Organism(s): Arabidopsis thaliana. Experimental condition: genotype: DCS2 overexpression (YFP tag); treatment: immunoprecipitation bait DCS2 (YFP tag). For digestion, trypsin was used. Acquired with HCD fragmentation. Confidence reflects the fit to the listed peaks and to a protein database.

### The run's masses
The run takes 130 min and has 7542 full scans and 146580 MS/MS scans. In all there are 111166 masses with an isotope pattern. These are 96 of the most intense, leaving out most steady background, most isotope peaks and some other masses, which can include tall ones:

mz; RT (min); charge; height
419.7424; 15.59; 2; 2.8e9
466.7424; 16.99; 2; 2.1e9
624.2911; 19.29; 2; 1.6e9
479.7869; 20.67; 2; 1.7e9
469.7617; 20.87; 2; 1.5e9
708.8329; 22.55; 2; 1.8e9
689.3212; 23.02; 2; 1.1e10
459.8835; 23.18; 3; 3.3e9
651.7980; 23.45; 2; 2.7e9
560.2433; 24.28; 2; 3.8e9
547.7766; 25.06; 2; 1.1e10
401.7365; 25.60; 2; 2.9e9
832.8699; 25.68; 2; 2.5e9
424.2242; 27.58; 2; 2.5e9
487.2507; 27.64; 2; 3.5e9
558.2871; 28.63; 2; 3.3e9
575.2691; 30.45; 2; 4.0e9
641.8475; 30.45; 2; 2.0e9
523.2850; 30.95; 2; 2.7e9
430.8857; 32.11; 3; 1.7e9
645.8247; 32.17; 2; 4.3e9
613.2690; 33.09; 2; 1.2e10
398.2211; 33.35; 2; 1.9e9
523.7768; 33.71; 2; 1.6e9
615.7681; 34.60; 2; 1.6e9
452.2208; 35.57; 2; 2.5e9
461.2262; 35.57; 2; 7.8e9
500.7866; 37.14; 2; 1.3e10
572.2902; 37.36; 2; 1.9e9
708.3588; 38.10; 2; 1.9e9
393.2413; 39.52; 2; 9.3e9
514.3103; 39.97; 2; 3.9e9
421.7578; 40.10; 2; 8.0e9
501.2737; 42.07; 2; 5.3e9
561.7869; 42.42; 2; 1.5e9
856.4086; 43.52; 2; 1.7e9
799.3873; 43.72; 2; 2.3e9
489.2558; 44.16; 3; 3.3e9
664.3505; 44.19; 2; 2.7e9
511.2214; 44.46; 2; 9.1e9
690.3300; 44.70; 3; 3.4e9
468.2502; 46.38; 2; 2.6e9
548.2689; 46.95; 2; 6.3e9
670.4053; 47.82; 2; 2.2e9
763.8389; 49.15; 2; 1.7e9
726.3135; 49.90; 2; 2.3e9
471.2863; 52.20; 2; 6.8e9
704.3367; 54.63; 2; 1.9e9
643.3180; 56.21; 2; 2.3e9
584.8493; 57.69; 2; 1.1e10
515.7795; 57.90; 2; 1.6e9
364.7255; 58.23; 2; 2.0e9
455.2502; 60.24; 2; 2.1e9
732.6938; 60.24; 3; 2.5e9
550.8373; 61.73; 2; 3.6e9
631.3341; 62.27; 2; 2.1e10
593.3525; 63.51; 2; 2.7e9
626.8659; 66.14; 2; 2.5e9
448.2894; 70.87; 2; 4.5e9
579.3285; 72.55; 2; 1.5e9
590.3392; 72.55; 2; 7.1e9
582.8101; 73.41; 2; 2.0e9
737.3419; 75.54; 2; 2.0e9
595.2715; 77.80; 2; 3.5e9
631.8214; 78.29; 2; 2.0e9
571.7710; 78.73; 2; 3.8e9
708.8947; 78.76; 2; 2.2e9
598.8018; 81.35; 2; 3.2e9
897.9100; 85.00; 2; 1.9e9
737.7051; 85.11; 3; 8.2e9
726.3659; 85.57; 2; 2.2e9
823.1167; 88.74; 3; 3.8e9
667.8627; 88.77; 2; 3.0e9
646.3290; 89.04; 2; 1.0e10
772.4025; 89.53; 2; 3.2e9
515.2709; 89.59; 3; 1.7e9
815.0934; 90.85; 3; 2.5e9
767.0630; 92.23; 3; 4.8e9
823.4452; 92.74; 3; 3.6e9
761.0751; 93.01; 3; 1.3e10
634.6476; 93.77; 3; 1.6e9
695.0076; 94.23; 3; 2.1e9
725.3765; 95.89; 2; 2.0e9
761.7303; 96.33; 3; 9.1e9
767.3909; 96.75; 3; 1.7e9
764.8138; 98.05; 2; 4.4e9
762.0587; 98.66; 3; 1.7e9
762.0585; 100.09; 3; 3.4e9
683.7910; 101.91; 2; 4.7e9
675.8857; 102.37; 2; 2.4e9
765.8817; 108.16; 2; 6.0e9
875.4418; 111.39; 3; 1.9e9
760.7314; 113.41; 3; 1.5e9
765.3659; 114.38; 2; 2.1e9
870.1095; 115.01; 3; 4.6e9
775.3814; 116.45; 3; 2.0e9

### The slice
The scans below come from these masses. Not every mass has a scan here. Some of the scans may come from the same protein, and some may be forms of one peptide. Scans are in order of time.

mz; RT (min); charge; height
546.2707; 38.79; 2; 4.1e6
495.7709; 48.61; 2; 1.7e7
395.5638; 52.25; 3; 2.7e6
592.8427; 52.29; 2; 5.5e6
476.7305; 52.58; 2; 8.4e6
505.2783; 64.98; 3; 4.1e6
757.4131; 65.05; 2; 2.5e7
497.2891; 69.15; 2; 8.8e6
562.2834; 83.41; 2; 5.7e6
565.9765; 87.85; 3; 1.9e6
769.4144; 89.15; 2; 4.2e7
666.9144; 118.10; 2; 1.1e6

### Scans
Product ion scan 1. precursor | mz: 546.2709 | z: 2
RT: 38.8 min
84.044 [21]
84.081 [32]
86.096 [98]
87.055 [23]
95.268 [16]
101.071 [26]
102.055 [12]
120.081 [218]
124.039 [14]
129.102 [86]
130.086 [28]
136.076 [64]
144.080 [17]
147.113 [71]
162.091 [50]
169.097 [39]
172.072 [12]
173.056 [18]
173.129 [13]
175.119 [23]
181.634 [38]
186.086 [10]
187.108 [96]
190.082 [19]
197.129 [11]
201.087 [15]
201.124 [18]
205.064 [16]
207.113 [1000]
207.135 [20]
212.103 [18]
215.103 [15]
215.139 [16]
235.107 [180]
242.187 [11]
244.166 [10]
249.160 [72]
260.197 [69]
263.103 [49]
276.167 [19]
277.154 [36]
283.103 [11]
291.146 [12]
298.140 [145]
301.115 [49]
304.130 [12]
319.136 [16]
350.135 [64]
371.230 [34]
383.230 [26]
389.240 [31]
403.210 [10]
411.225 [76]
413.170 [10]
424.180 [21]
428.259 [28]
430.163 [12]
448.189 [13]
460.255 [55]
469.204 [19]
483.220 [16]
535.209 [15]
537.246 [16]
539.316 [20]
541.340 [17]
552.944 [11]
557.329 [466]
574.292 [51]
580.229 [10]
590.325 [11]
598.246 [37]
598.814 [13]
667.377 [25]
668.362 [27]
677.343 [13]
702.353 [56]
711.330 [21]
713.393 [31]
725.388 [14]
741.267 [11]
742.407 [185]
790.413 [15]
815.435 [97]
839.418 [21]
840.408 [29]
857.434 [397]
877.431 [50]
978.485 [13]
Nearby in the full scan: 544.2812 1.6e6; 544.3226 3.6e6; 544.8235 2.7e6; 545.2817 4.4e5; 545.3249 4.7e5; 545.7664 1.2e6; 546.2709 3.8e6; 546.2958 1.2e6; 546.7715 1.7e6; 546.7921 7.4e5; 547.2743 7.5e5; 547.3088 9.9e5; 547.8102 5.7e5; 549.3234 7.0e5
Peaks accounted for: 147.11 [y1 +K], 260.20 [y2 +L], 389.24 [y3 +E], 557.33 [y5 +PA], 742.41 [y7 +GQ], 857.43 [y8 +D], 235.11 [b2 +SF], 350.14 [b3 +D], 535.21 [b5 +GQ], 129.10 [y1-H2O], 130.09 [y1-NH3], 242.19 [y2-H2O], 371.23 [y3-H2O], 539.32 [y5-H2O], 667.38 [y6-H2O], 668.36 [y6-NH3], 725.39 [y7-NH3], 839.42 [y8-H2O], 840.41 [y8-NH3], 207.11 [a2], 169.10 [internal PA], 173.06 [internal DG], 186.09 [internal GQ], 201.09 [internal AE], 263.10 [internal FD], 298.14 [internal PAE], 301.12 [internal DGQ], 411.23 [internal PAEL], 84.04 [imm E-H2O], 84.08 [imm K-NH3], 86.10 [imm L/I], 101.07 [imm Q], 102.06 [imm E], 120.08 [imm F]
ID: SFDGQPAELK
Certainty: firm, 99%

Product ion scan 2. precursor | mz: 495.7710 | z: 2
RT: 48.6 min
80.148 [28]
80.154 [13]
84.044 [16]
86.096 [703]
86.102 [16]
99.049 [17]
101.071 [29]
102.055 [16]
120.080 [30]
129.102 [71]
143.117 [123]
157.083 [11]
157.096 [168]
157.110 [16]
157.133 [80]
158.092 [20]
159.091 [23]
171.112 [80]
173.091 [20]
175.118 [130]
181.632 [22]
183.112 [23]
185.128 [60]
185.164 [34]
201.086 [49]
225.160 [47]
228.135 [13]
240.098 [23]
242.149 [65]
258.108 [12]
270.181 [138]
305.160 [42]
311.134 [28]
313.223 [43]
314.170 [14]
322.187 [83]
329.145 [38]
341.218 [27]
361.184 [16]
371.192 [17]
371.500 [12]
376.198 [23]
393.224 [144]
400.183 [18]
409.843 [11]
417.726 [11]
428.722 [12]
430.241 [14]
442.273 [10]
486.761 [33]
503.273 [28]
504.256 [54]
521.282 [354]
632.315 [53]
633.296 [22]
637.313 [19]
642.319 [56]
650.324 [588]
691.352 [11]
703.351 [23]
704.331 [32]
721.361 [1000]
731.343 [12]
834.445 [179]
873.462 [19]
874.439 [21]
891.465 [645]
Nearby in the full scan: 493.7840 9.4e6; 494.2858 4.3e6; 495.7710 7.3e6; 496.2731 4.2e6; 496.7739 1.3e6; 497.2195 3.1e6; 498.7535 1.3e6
Peaks accounted for: 175.12 [y1 +R], 322.19 [y2 +F], 393.22 [y3 +A], 521.28 [y4 +Q], 650.32 [y5 +E], 721.36 [y6 +A], 361.18 [y6 2+], 834.45 [y7 +L], 417.73 [y7 2+], 891.47 [y8 +G], 157.10 [b2 +VG], 270.18 [b3 +L], 341.22 [b4 +A], 158.09 [y1-NH3], 305.16 [y2-NH3], 376.20 [y3-NH3], 503.27 [y4-H2O], 504.26 [y4-NH3], 632.32 [y5-H2O], 633.30 [y5-NH3], 703.35 [y6-H2O], 704.33 [y6-NH3], 873.46 [y8-H2O], 874.44 [y8-NH3], 129.10 [a2], 313.22 [a4], 486.76 [parent-H2O 2+], 143.12 [internal GL-CO], 157.13 [internal LA-CO], 171.11 [internal GL], 173.09 [internal AE-CO], 185.13 [internal LA], 201.09 [internal AE], 240.10 [internal EQ-H2O], 242.15 [internal GLA], 258.11 [internal EQ], 311.13 [internal AEQ-H2O], 314.17 [internal LAE], 329.15 [internal AEQ], 371.19 [internal GLAE], 400.18 [internal AEQA], 84.04 [imm E-H2O], 86.10 [imm L/I], 101.07 [imm Q], 102.06 [imm E], 120.08 [imm F]
ID: VGLAEQAFR
Certainty: firm, 99%

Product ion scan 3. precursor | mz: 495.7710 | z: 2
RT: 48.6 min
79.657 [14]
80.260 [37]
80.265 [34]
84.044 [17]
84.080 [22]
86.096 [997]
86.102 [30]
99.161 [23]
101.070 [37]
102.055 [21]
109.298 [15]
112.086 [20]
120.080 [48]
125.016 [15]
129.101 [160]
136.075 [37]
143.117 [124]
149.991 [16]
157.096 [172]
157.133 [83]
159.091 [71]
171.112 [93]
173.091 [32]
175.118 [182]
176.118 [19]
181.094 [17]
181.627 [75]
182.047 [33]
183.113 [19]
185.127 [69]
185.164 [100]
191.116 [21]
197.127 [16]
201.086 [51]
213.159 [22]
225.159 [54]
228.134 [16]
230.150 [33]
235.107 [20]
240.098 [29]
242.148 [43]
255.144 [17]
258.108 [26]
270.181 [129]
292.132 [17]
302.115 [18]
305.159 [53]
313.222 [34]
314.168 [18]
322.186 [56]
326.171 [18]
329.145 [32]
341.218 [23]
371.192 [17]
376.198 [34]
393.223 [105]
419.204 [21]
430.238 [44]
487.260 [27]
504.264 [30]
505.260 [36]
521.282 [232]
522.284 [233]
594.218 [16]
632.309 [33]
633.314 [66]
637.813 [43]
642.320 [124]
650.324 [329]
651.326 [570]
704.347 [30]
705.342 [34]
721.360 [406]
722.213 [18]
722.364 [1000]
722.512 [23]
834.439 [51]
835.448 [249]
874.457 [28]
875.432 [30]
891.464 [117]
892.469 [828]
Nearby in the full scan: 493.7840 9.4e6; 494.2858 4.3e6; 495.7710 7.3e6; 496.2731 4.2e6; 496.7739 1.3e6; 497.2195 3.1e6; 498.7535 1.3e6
Same precursor as scan 2 and at about the same time. The peaks in common include that scan's y1, y2, y3, y4, y5, y6, y7 and y8.
Peaks accounted for: 175.12 [y1 +R], 322.19 [y2 +F], 393.22 [y3 +A], 521.28 [y4 +Q], 650.32 [y5 +E], 721.36 [y6 +A], 834.44 [y7 +L], 891.46 [y8 +G], 157.10 [b2 +VG], 270.18 [b3 +L], 341.22 [b4 +A], 305.16 [y2-NH3], 376.20 [y3-NH3], 632.31 [y5-H2O], 129.10 [a2], 313.22 [a4], 487.26 [parent-NH3 2+], 242.15 [internal GLA], 314.17 [internal LAE], 329.15 [internal AEQ], 371.19 [internal GLAE], 84.04 [imm E-H2O], 86.10 [imm L/I], 101.07 [imm Q], 102.06 [imm E], 112.09 [imm R-NH3], 120.08 [imm F]
ID: VGLAEQAFR
Certainty: firm, 99%

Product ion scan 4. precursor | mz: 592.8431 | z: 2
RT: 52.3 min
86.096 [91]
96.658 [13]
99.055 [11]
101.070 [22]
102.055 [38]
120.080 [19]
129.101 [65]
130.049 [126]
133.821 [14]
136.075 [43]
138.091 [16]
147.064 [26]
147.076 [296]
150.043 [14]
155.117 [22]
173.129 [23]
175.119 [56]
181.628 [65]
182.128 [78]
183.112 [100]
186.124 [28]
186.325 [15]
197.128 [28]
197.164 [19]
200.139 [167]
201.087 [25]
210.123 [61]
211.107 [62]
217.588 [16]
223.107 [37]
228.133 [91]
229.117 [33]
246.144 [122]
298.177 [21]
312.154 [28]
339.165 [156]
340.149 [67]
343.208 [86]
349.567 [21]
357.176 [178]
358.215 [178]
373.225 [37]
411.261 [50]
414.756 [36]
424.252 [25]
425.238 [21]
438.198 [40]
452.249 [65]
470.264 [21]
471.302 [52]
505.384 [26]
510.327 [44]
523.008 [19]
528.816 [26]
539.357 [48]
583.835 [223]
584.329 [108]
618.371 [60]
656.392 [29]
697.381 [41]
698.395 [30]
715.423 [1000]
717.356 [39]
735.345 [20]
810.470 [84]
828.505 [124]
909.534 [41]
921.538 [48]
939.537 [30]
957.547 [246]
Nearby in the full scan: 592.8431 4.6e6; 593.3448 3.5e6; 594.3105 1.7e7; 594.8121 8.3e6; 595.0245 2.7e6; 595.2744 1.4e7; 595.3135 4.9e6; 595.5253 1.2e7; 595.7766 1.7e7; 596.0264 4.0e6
Peaks accounted for: 175.12 [y1 +R], 343.21 [y3 +PA], 471.30 [y4 +K], 618.37 [y5 +F], 715.42 [y6 +P], 358.22 [y6 2+], 828.51 [y7 +I], 414.76 [y7 2+], 957.55 [y8 +E], 528.82 [y9 2+ +V], 228.13 [b2 +QV], 357.18 [b3 +E], 470.26 [b4 +I], 698.40 [y6-NH3], 210.12 [b2-H2O], 211.11 [b2-NH3], 339.17 [b3-H2O], 340.15 [b3-NH3], 452.25 [b4-H2O], 101.07 [a1], 200.14 [a2], 583.84 [parent-H2O 2+], 584.33 [parent-NH3 2+], 229.12 [internal VE], 373.23 [internal PFK], 86.10 [imm L/I], 102.06 [imm E], 120.08 [imm F]
ID: QVEIPFKPAR
Certainty: firm, 99%

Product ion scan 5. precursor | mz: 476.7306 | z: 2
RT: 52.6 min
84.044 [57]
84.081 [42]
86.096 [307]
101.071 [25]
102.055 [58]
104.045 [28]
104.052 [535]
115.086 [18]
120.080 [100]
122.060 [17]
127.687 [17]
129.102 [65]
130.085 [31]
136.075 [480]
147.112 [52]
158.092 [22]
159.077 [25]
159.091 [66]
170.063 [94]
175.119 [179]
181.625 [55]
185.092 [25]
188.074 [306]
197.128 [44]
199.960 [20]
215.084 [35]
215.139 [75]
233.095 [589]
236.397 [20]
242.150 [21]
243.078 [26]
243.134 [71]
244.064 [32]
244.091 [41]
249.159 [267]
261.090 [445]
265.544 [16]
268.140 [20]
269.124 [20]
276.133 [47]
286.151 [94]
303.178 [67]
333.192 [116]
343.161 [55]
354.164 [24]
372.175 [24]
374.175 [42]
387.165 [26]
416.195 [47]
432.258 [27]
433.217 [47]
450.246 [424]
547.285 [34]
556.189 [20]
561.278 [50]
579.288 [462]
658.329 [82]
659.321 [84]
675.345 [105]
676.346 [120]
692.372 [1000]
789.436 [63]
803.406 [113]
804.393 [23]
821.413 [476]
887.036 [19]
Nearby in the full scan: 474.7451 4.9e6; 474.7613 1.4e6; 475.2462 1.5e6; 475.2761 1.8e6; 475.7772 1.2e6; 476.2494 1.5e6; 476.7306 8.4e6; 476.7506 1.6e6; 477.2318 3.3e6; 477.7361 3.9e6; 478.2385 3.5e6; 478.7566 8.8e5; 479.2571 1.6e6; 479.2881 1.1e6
Peaks accounted for: 175.12 [y1 +R], 303.18 [y2 +Q], 450.25 [y3 +F], 579.29 [y4 +E], 692.37 [y5 +L], 821.41 [y6 +E], 261.09 [b2 +ME], 374.18 [b3 +L], 158.09 [y1-NH3], 286.15 [y2-NH3], 433.22 [y3-NH3], 561.28 [y4-H2O], 675.35 [y5-NH3], 803.41 [y6-H2O], 804.39 [y6-NH3], 243.08 [b2-H2O], 233.10 [a2], 215.14 [internal EL-CO], 243.13 [internal EL], 276.13 [internal FQ], 354.16 [internal ELE-H2O], 372.18 [internal ELE], 84.04 [imm E-H2O], 86.10 [imm L/I], 101.07 [imm Q], 102.06 [imm E], 104.05 [imm M], 120.08 [imm F]
ID: MELEFQR
Certainty: firm, 99%

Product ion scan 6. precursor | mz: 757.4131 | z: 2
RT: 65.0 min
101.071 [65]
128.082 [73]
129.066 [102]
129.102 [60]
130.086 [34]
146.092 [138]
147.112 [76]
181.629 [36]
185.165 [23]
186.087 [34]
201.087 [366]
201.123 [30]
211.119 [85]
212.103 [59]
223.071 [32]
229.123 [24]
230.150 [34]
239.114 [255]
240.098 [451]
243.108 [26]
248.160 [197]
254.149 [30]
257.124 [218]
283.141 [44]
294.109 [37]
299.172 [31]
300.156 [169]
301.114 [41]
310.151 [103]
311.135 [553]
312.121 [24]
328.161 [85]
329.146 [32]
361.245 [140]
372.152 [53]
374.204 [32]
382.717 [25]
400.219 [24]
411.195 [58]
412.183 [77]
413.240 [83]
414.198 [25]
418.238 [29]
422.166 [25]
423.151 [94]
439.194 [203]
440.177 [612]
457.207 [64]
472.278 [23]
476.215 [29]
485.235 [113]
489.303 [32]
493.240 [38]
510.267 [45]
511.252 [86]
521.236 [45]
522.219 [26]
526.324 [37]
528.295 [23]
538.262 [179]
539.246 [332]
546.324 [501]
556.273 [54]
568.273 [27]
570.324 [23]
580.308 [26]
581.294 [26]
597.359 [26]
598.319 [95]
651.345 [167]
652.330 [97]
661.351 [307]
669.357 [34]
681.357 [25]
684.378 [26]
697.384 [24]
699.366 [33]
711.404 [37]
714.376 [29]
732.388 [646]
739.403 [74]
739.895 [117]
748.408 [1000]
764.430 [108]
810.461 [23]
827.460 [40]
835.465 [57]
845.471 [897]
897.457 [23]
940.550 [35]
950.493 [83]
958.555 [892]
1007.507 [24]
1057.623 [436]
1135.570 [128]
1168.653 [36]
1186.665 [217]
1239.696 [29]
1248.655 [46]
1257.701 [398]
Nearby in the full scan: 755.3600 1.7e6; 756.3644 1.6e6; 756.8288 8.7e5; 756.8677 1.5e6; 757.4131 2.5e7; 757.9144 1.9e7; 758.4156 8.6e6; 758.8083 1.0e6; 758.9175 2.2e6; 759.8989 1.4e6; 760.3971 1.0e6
Peaks accounted for: 147.11 [y1 +K], 248.16 [y2 +T], 361.25 [y3 +L], 489.30 [y4 +Q], 546.32 [y5 +G], 661.35 [y6 +D], 732.39 [y7 +A], 845.47 [y8 +L], 958.56 [y9 +I], 1057.62 [y10 +V], 1186.67 [y11 +E], 1257.70 [y12 +A], 257.12 [b2 +QQ], 328.16 [b3 +A], 457.21 [b4 +E], 556.27 [b5 +V], 669.36 [b6 +I], 129.10 [y1-H2O], 130.09 [y1-NH3], 230.15 [y2-H2O], 472.28 [y4-NH3], 714.38 [y7-H2O], 827.46 [y8-H2O], 940.55 [y9-H2O], 1168.65 [y11-H2O], 1239.70 [y12-H2O], 684.38 [y13-H2O 2+], 239.11 [b2-H2O], 240.10 [b2-NH3], 310.15 [b3-H2O], 311.14 [b3-NH3], 439.19 [b4-H2O], 440.18 [b4-NH3], 538.26 [b5-H2O], 539.25 [b5-NH3], 651.35 [b6-H2O], 652.33 [b6-NH3], 764.43 [b7-H2O], 835.47 [b8-H2O], 950.49 [b9-H2O], 1007.51 [b10-H2O], 1135.57 [b11-H2O], 1248.66 [b12-H2O], 101.07 [a1], 748.41 [parent-H2O 2+], 186.09 [internal GQ], 201.09 [internal AE], 299.17 [internal GQL], 300.16 [internal AEV], 301.11 [internal DGQ], 329.15 [internal QAE], 372.15 [internal ADGQ], 400.22 [internal GQLT], 413.24 [internal AEVI], 414.20 [internal DGQL]
ID: QQAEVILADGQLTK
Certainty: firm, 99%

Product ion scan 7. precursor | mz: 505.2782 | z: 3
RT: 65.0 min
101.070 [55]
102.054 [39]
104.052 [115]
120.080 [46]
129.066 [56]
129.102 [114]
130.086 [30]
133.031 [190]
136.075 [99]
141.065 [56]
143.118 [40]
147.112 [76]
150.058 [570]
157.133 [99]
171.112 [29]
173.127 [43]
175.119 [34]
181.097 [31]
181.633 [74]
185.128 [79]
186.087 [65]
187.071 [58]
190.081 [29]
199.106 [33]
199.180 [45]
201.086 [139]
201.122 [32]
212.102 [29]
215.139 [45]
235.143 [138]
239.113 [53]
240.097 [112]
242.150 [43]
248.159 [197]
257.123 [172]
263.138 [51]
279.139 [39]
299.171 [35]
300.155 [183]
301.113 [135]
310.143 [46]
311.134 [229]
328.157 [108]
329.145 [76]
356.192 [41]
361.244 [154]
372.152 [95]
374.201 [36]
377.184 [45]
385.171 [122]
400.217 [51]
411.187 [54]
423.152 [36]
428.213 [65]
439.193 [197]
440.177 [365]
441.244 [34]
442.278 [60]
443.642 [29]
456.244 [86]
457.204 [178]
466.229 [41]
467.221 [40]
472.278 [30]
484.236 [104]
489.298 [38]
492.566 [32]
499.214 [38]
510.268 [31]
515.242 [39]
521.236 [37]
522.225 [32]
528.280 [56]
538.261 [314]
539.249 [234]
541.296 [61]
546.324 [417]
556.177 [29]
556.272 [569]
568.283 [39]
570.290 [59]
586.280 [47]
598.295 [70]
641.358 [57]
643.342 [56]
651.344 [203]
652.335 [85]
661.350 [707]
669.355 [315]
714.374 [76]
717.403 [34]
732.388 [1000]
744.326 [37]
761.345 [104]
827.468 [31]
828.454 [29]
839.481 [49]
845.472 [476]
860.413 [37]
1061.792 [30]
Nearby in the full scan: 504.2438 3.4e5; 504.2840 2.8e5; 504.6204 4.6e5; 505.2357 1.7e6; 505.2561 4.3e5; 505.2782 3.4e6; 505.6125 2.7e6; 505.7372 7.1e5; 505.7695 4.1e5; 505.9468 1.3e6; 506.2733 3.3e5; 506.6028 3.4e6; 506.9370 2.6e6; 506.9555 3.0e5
The same neutral mass as scan 6, at another charge and at about the same time. Recurring here: scan 6's y1, y2, y3, y4, y5, y6, y7 and y8.
Peaks accounted for: 147.11 [y1 +K], 248.16 [y2 +T], 361.24 [y3 +L], 489.30 [y4 +Q], 546.32 [y5 +G], 661.35 [y6 +D], 732.39 [y7 +A], 845.47 [y8 +L], 257.12 [b2 +QQ], 328.16 [b3 +A], 457.20 [b4 +E], 556.27 [b5 +V], 669.36 [b6 +I], 129.10 [y1-H2O], 130.09 [y1-NH3], 472.28 [y4-NH3], 643.34 [y6-H2O], 714.37 [y7-H2O], 827.47 [y8-H2O], 239.11 [b2-H2O], 240.10 [b2-NH3], 311.13 [b3-NH3], 439.19 [b4-H2O], 440.18 [b4-NH3], 538.26 [b5-H2O], 539.25 [b5-NH3], 651.34 [b6-H2O], 652.34 [b6-NH3], 101.07 [a1], 528.28 [a5], 641.36 [a6], 157.13 [internal LA-CO], 185.13 [internal LA], 186.09 [internal GQ], 187.07 [internal AD], 201.09 [internal AE], 215.14 [internal LT], 242.15 [internal QL], 299.17 [internal GQL], 300.16 [internal AEV], 301.11 [internal DGQ], 329.15 [internal QAE], 372.15 [internal ADGQ], 400.22 [internal GQLT], 428.21 [internal QAEV], 102.05 [imm E]
ID: QQAEVILADGQLTK
Certainty: firm, 99%

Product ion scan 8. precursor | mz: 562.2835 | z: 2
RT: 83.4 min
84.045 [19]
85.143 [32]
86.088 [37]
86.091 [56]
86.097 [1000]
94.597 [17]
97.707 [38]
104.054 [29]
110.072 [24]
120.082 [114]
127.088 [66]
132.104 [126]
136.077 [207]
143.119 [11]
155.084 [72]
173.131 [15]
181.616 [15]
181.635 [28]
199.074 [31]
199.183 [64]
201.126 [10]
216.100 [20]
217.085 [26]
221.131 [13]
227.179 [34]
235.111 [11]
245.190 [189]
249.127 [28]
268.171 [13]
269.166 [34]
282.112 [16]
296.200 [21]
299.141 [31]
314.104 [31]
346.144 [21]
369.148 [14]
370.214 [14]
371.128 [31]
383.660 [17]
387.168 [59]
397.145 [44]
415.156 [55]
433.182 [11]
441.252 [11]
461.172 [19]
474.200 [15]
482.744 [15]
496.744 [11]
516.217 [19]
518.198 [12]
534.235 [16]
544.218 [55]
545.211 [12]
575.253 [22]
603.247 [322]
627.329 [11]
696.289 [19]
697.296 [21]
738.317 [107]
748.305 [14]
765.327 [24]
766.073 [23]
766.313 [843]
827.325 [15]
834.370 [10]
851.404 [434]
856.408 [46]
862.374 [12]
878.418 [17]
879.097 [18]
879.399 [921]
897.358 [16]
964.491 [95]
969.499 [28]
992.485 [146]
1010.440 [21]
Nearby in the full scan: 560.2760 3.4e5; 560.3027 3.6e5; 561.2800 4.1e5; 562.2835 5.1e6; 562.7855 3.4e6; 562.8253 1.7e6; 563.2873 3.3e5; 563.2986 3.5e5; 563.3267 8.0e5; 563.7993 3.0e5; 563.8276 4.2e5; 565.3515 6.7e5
Peaks accounted for: 132.10 [y1 +L], 245.19 [y2 +L], 387.17 [b3 +RDD], 474.20 [b4 +S], 603.25 [b5 +E], 766.31 [b6 +Y], 383.66 [b6 2+], 879.40 [b7 +L], 992.49 [b8 +L], 496.74 [b8 2+], 227.18 [y2-H2O], 748.31 [b6-H2O], 862.37 [b7-NH3], 575.25 [a5], 738.32 [a6], 851.40 [a7], 964.49 [a8], 199.07 [internal SE-H2O], 217.09 [internal SE], 84.05 [imm E-H2O], 86.10 [imm L/I], 136.08 [imm Y]
ID: RDDSEYLLL
Certainty: firm, 99%

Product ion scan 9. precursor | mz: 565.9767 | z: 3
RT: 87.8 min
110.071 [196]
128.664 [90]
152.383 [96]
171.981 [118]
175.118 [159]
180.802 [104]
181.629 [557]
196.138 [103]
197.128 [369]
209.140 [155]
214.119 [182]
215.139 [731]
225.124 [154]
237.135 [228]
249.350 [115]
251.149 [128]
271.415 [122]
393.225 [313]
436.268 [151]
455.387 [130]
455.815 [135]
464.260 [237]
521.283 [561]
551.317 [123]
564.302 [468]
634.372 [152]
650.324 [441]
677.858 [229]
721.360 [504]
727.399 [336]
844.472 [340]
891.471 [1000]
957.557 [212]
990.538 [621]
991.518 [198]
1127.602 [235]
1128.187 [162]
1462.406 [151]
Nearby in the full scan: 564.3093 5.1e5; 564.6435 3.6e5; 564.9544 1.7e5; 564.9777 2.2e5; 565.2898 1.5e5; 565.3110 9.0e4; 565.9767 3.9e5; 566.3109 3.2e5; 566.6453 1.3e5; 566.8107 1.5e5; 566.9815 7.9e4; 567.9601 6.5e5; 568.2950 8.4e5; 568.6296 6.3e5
Relative to scan 2, the neutral mass is about 705.38 Da heavier. The peaks in common include that scan's y1, y3, y4, y5, y6 and y8.
Peaks accounted for: 175.12 [y1 +R], 393.23 [y3 +AF], 521.28 [y4 +Q], 650.32 [y5 +E], 721.36 [y6 +A], 891.47 [y8 +GL], 990.54 [y9 +V], 1127.60 [y10 +H], 564.30 [y10 2+], 677.86 [y12 2+ +NI], 727.40 [y13 2+ +V], 225.12 [b2-H2O], 551.32 [b5-H2O], 844.47 [b8-H2O], 957.56 [b9-H2O], 215.14 [a2], 209.14 [internal HV-CO], 214.12 [internal VN], 237.14 [internal HV], 251.15 [internal IH], 464.26 [internal VNIH], 110.07 [imm H]
ID: EIVNIHVGLAEQAFR
Certainty: firm, 99%

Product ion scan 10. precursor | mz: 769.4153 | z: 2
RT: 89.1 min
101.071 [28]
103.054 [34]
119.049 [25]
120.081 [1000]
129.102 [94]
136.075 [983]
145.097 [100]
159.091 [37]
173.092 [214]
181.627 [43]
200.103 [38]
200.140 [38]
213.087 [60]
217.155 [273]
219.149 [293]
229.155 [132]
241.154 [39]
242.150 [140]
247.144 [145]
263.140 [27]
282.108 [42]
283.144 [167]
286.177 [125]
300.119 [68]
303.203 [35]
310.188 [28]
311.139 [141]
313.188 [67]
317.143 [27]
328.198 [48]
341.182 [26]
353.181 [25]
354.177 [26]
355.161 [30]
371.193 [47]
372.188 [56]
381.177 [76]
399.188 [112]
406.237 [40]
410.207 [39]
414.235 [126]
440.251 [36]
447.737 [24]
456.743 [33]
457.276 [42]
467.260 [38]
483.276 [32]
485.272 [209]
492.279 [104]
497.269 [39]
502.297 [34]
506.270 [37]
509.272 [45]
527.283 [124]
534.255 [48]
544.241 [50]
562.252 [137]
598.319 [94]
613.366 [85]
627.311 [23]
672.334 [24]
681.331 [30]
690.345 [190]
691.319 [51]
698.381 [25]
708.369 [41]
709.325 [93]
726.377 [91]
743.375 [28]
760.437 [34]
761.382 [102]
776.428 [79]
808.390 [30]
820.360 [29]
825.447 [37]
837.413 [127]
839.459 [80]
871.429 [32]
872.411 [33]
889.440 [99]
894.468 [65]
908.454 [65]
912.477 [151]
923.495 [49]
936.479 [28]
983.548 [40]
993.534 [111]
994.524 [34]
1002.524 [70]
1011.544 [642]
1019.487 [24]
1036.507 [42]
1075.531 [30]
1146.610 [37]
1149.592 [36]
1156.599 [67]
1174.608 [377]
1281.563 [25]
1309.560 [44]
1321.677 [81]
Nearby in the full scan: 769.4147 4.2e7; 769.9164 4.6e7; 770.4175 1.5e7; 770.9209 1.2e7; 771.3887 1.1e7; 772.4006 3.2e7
Peaks accounted for: 217.16 [y2 +VV], 527.28 [y4 +YF], 173.09 [b2 +TA], 286.18 [b3 +I], 414.24 [b4 +Q], 485.27 [b5 +A], 613.37 [b6 +K], 825.45 [b8 +PD], 912.48 [b9 +S], 456.74 [b9 2+], 1011.54 [b10 +V], 1174.61 [b11 +Y], 1321.68 [b12 +F], 509.27 [y4-H2O], 467.26 [b5-H2O], 894.47 [b9-H2O], 447.74 [b9-H2O 2+], 993.53 [b10-H2O], 994.52 [b10-NH3], 497.27 [b10-H2O 2+], 1156.60 [b11-H2O], 145.10 [a2], 457.28 [a5], 983.55 [a10], 1146.61 [a11], 200.10 [internal QA], 200.14 [internal AK], 213.09 [internal PD], 219.15 [internal FV-CO], 242.15 [internal IQ], 247.14 [internal FV], 263.14 [internal VY], 282.11 [internal PDS-H2O], 283.14 [internal YF-CO], 300.12 [internal PDS], 311.14 [internal YF], 313.19 [internal AIQ], 328.20 [internal QAK], 341.18 [internal KPD], 399.19 [internal PDSV], 410.21 [internal VYF], 562.25 [internal PDSVY], 101.07 [imm Q], 120.08 [imm F], 136.08 [imm Y]
ID: TAIQAKPDSVYFVV
Certainty: firm, 99%

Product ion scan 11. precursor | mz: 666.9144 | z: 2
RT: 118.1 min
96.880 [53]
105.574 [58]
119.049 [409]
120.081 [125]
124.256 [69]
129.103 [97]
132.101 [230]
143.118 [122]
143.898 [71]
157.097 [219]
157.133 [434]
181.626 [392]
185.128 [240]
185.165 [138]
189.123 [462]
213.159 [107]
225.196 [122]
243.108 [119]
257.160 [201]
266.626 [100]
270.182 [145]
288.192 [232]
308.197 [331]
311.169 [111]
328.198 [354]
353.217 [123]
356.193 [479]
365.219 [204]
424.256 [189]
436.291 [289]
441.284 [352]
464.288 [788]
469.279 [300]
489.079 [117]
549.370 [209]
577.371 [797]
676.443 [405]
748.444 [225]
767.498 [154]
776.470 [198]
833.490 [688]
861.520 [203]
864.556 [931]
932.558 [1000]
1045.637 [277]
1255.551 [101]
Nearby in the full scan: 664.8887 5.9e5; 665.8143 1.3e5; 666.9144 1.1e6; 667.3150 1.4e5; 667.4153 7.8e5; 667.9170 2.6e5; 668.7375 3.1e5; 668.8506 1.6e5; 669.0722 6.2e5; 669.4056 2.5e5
Peaks accounted for: 132.10 [y1 +L], 189.12 [y2 +G], 288.19 [y3 +V], 767.50 [y8], 864.56 [y9 +P], 185.13 [b2 +AI], 356.19 [b5 +GGG], 469.28 [b6 +L], 776.47 [b9 +PPI], 833.49 [b10 +G], 932.56 [b11 +V], 1045.64 [b12 +I], 270.18 [y3-H2O], 157.13 [a2], 328.20 [a5], 441.28 [a6], 129.10 [internal GV-CO], 157.10 [internal GV], 185.17 [internal VI-CO], 213.16 [internal VI], 308.20 [internal LPP], 365.22 [internal GLPP], 464.29 [internal PPIGV], 577.37 [internal PPIGVI]
ID: AIGGGLPPIGVIVGL
Certainty: firm, 99%

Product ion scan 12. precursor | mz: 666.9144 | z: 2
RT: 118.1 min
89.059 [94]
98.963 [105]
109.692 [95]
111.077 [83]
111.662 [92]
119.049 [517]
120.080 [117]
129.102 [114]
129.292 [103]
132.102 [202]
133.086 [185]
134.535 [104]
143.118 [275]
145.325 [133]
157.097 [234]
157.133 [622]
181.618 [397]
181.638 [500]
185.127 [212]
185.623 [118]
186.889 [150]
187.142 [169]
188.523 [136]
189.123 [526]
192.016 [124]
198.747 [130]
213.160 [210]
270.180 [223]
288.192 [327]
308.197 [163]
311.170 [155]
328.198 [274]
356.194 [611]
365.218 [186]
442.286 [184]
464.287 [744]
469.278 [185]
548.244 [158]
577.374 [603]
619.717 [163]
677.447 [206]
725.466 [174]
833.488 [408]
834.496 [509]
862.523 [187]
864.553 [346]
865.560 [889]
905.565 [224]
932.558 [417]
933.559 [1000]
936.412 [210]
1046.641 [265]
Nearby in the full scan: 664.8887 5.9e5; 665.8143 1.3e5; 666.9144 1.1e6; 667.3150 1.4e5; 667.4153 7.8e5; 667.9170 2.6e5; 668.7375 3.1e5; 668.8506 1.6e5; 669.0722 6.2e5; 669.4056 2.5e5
The same precursor as scan 11 and at about the same time. Recurring here: that scan's b5, b6, b10, b11, y1, y2, y3 and y9.
Peaks accounted for: 132.10 [y1 +L], 189.12 [y2 +G], 288.19 [y3 +V], 864.55 [y9], 185.13 [b2 +AI], 356.19 [b5 +GGG], 469.28 [b6 +L], 833.49 [b10], 932.56 [b11 +V], 270.18 [y3-H2O], 157.13 [a2], 328.20 [a5], 308.20 [internal LPP], 365.22 [internal GLPP], 464.29 [internal PPIGV], 577.37 [internal PPIGVI]
ID: AIGGGLPPIGVIVGL
Certainty: firm, 99%

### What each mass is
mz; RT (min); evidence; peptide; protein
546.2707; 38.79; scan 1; SFDGQPAELK; ACO3
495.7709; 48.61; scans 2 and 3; VGLAEQAFR; TIC110
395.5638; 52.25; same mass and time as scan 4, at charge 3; QVEIPFKPAR; ACO3 (or a close relative)
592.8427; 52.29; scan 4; QVEIPFKPAR; ACO3 (or a close relative)
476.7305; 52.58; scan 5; MELEFQR; ACO3 (or a close relative)
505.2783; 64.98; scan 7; QQAEVILADGQLTK; TIC110
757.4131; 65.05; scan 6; QQAEVILADGQLTK; TIC110
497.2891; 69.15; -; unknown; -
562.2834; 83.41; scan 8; RDDSEYLLL; TIC110
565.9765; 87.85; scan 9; EIVNIHVGLAEQAFR; TIC110
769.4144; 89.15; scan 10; TAIQAKPDSVYFVV; Rubredoxin family protein (A0A5S9Y595)
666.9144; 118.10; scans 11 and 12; AIGGGLPPIGVIVGL; Rubredoxin family protein (A0A5S9Y595)

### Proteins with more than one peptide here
- Scans 1, 4 and 5: 3 peptides of Aconitate hydratase 3, mitochondrial (ACO3, Q9SIB9). These scans cover residues 169-178, 239-245 and 512-521 of its 990 residues. 2 of the peptides could also come from a close relative.
- Scans 2, 3, 6, 7, 8 and 9: 4 peptides of Protein TIC110, chloroplastic (TIC110, Q8LPR9). These scans cover residues 746-754 and 767-795 of its 1016 residues.
- Scans 10, 11 and 12: 2 peptides of Rubredoxin family protein (AN1_LOCUS22495, A0A5S9Y595). These scans cover residues 150-163 and 241-255 of its 271 residues.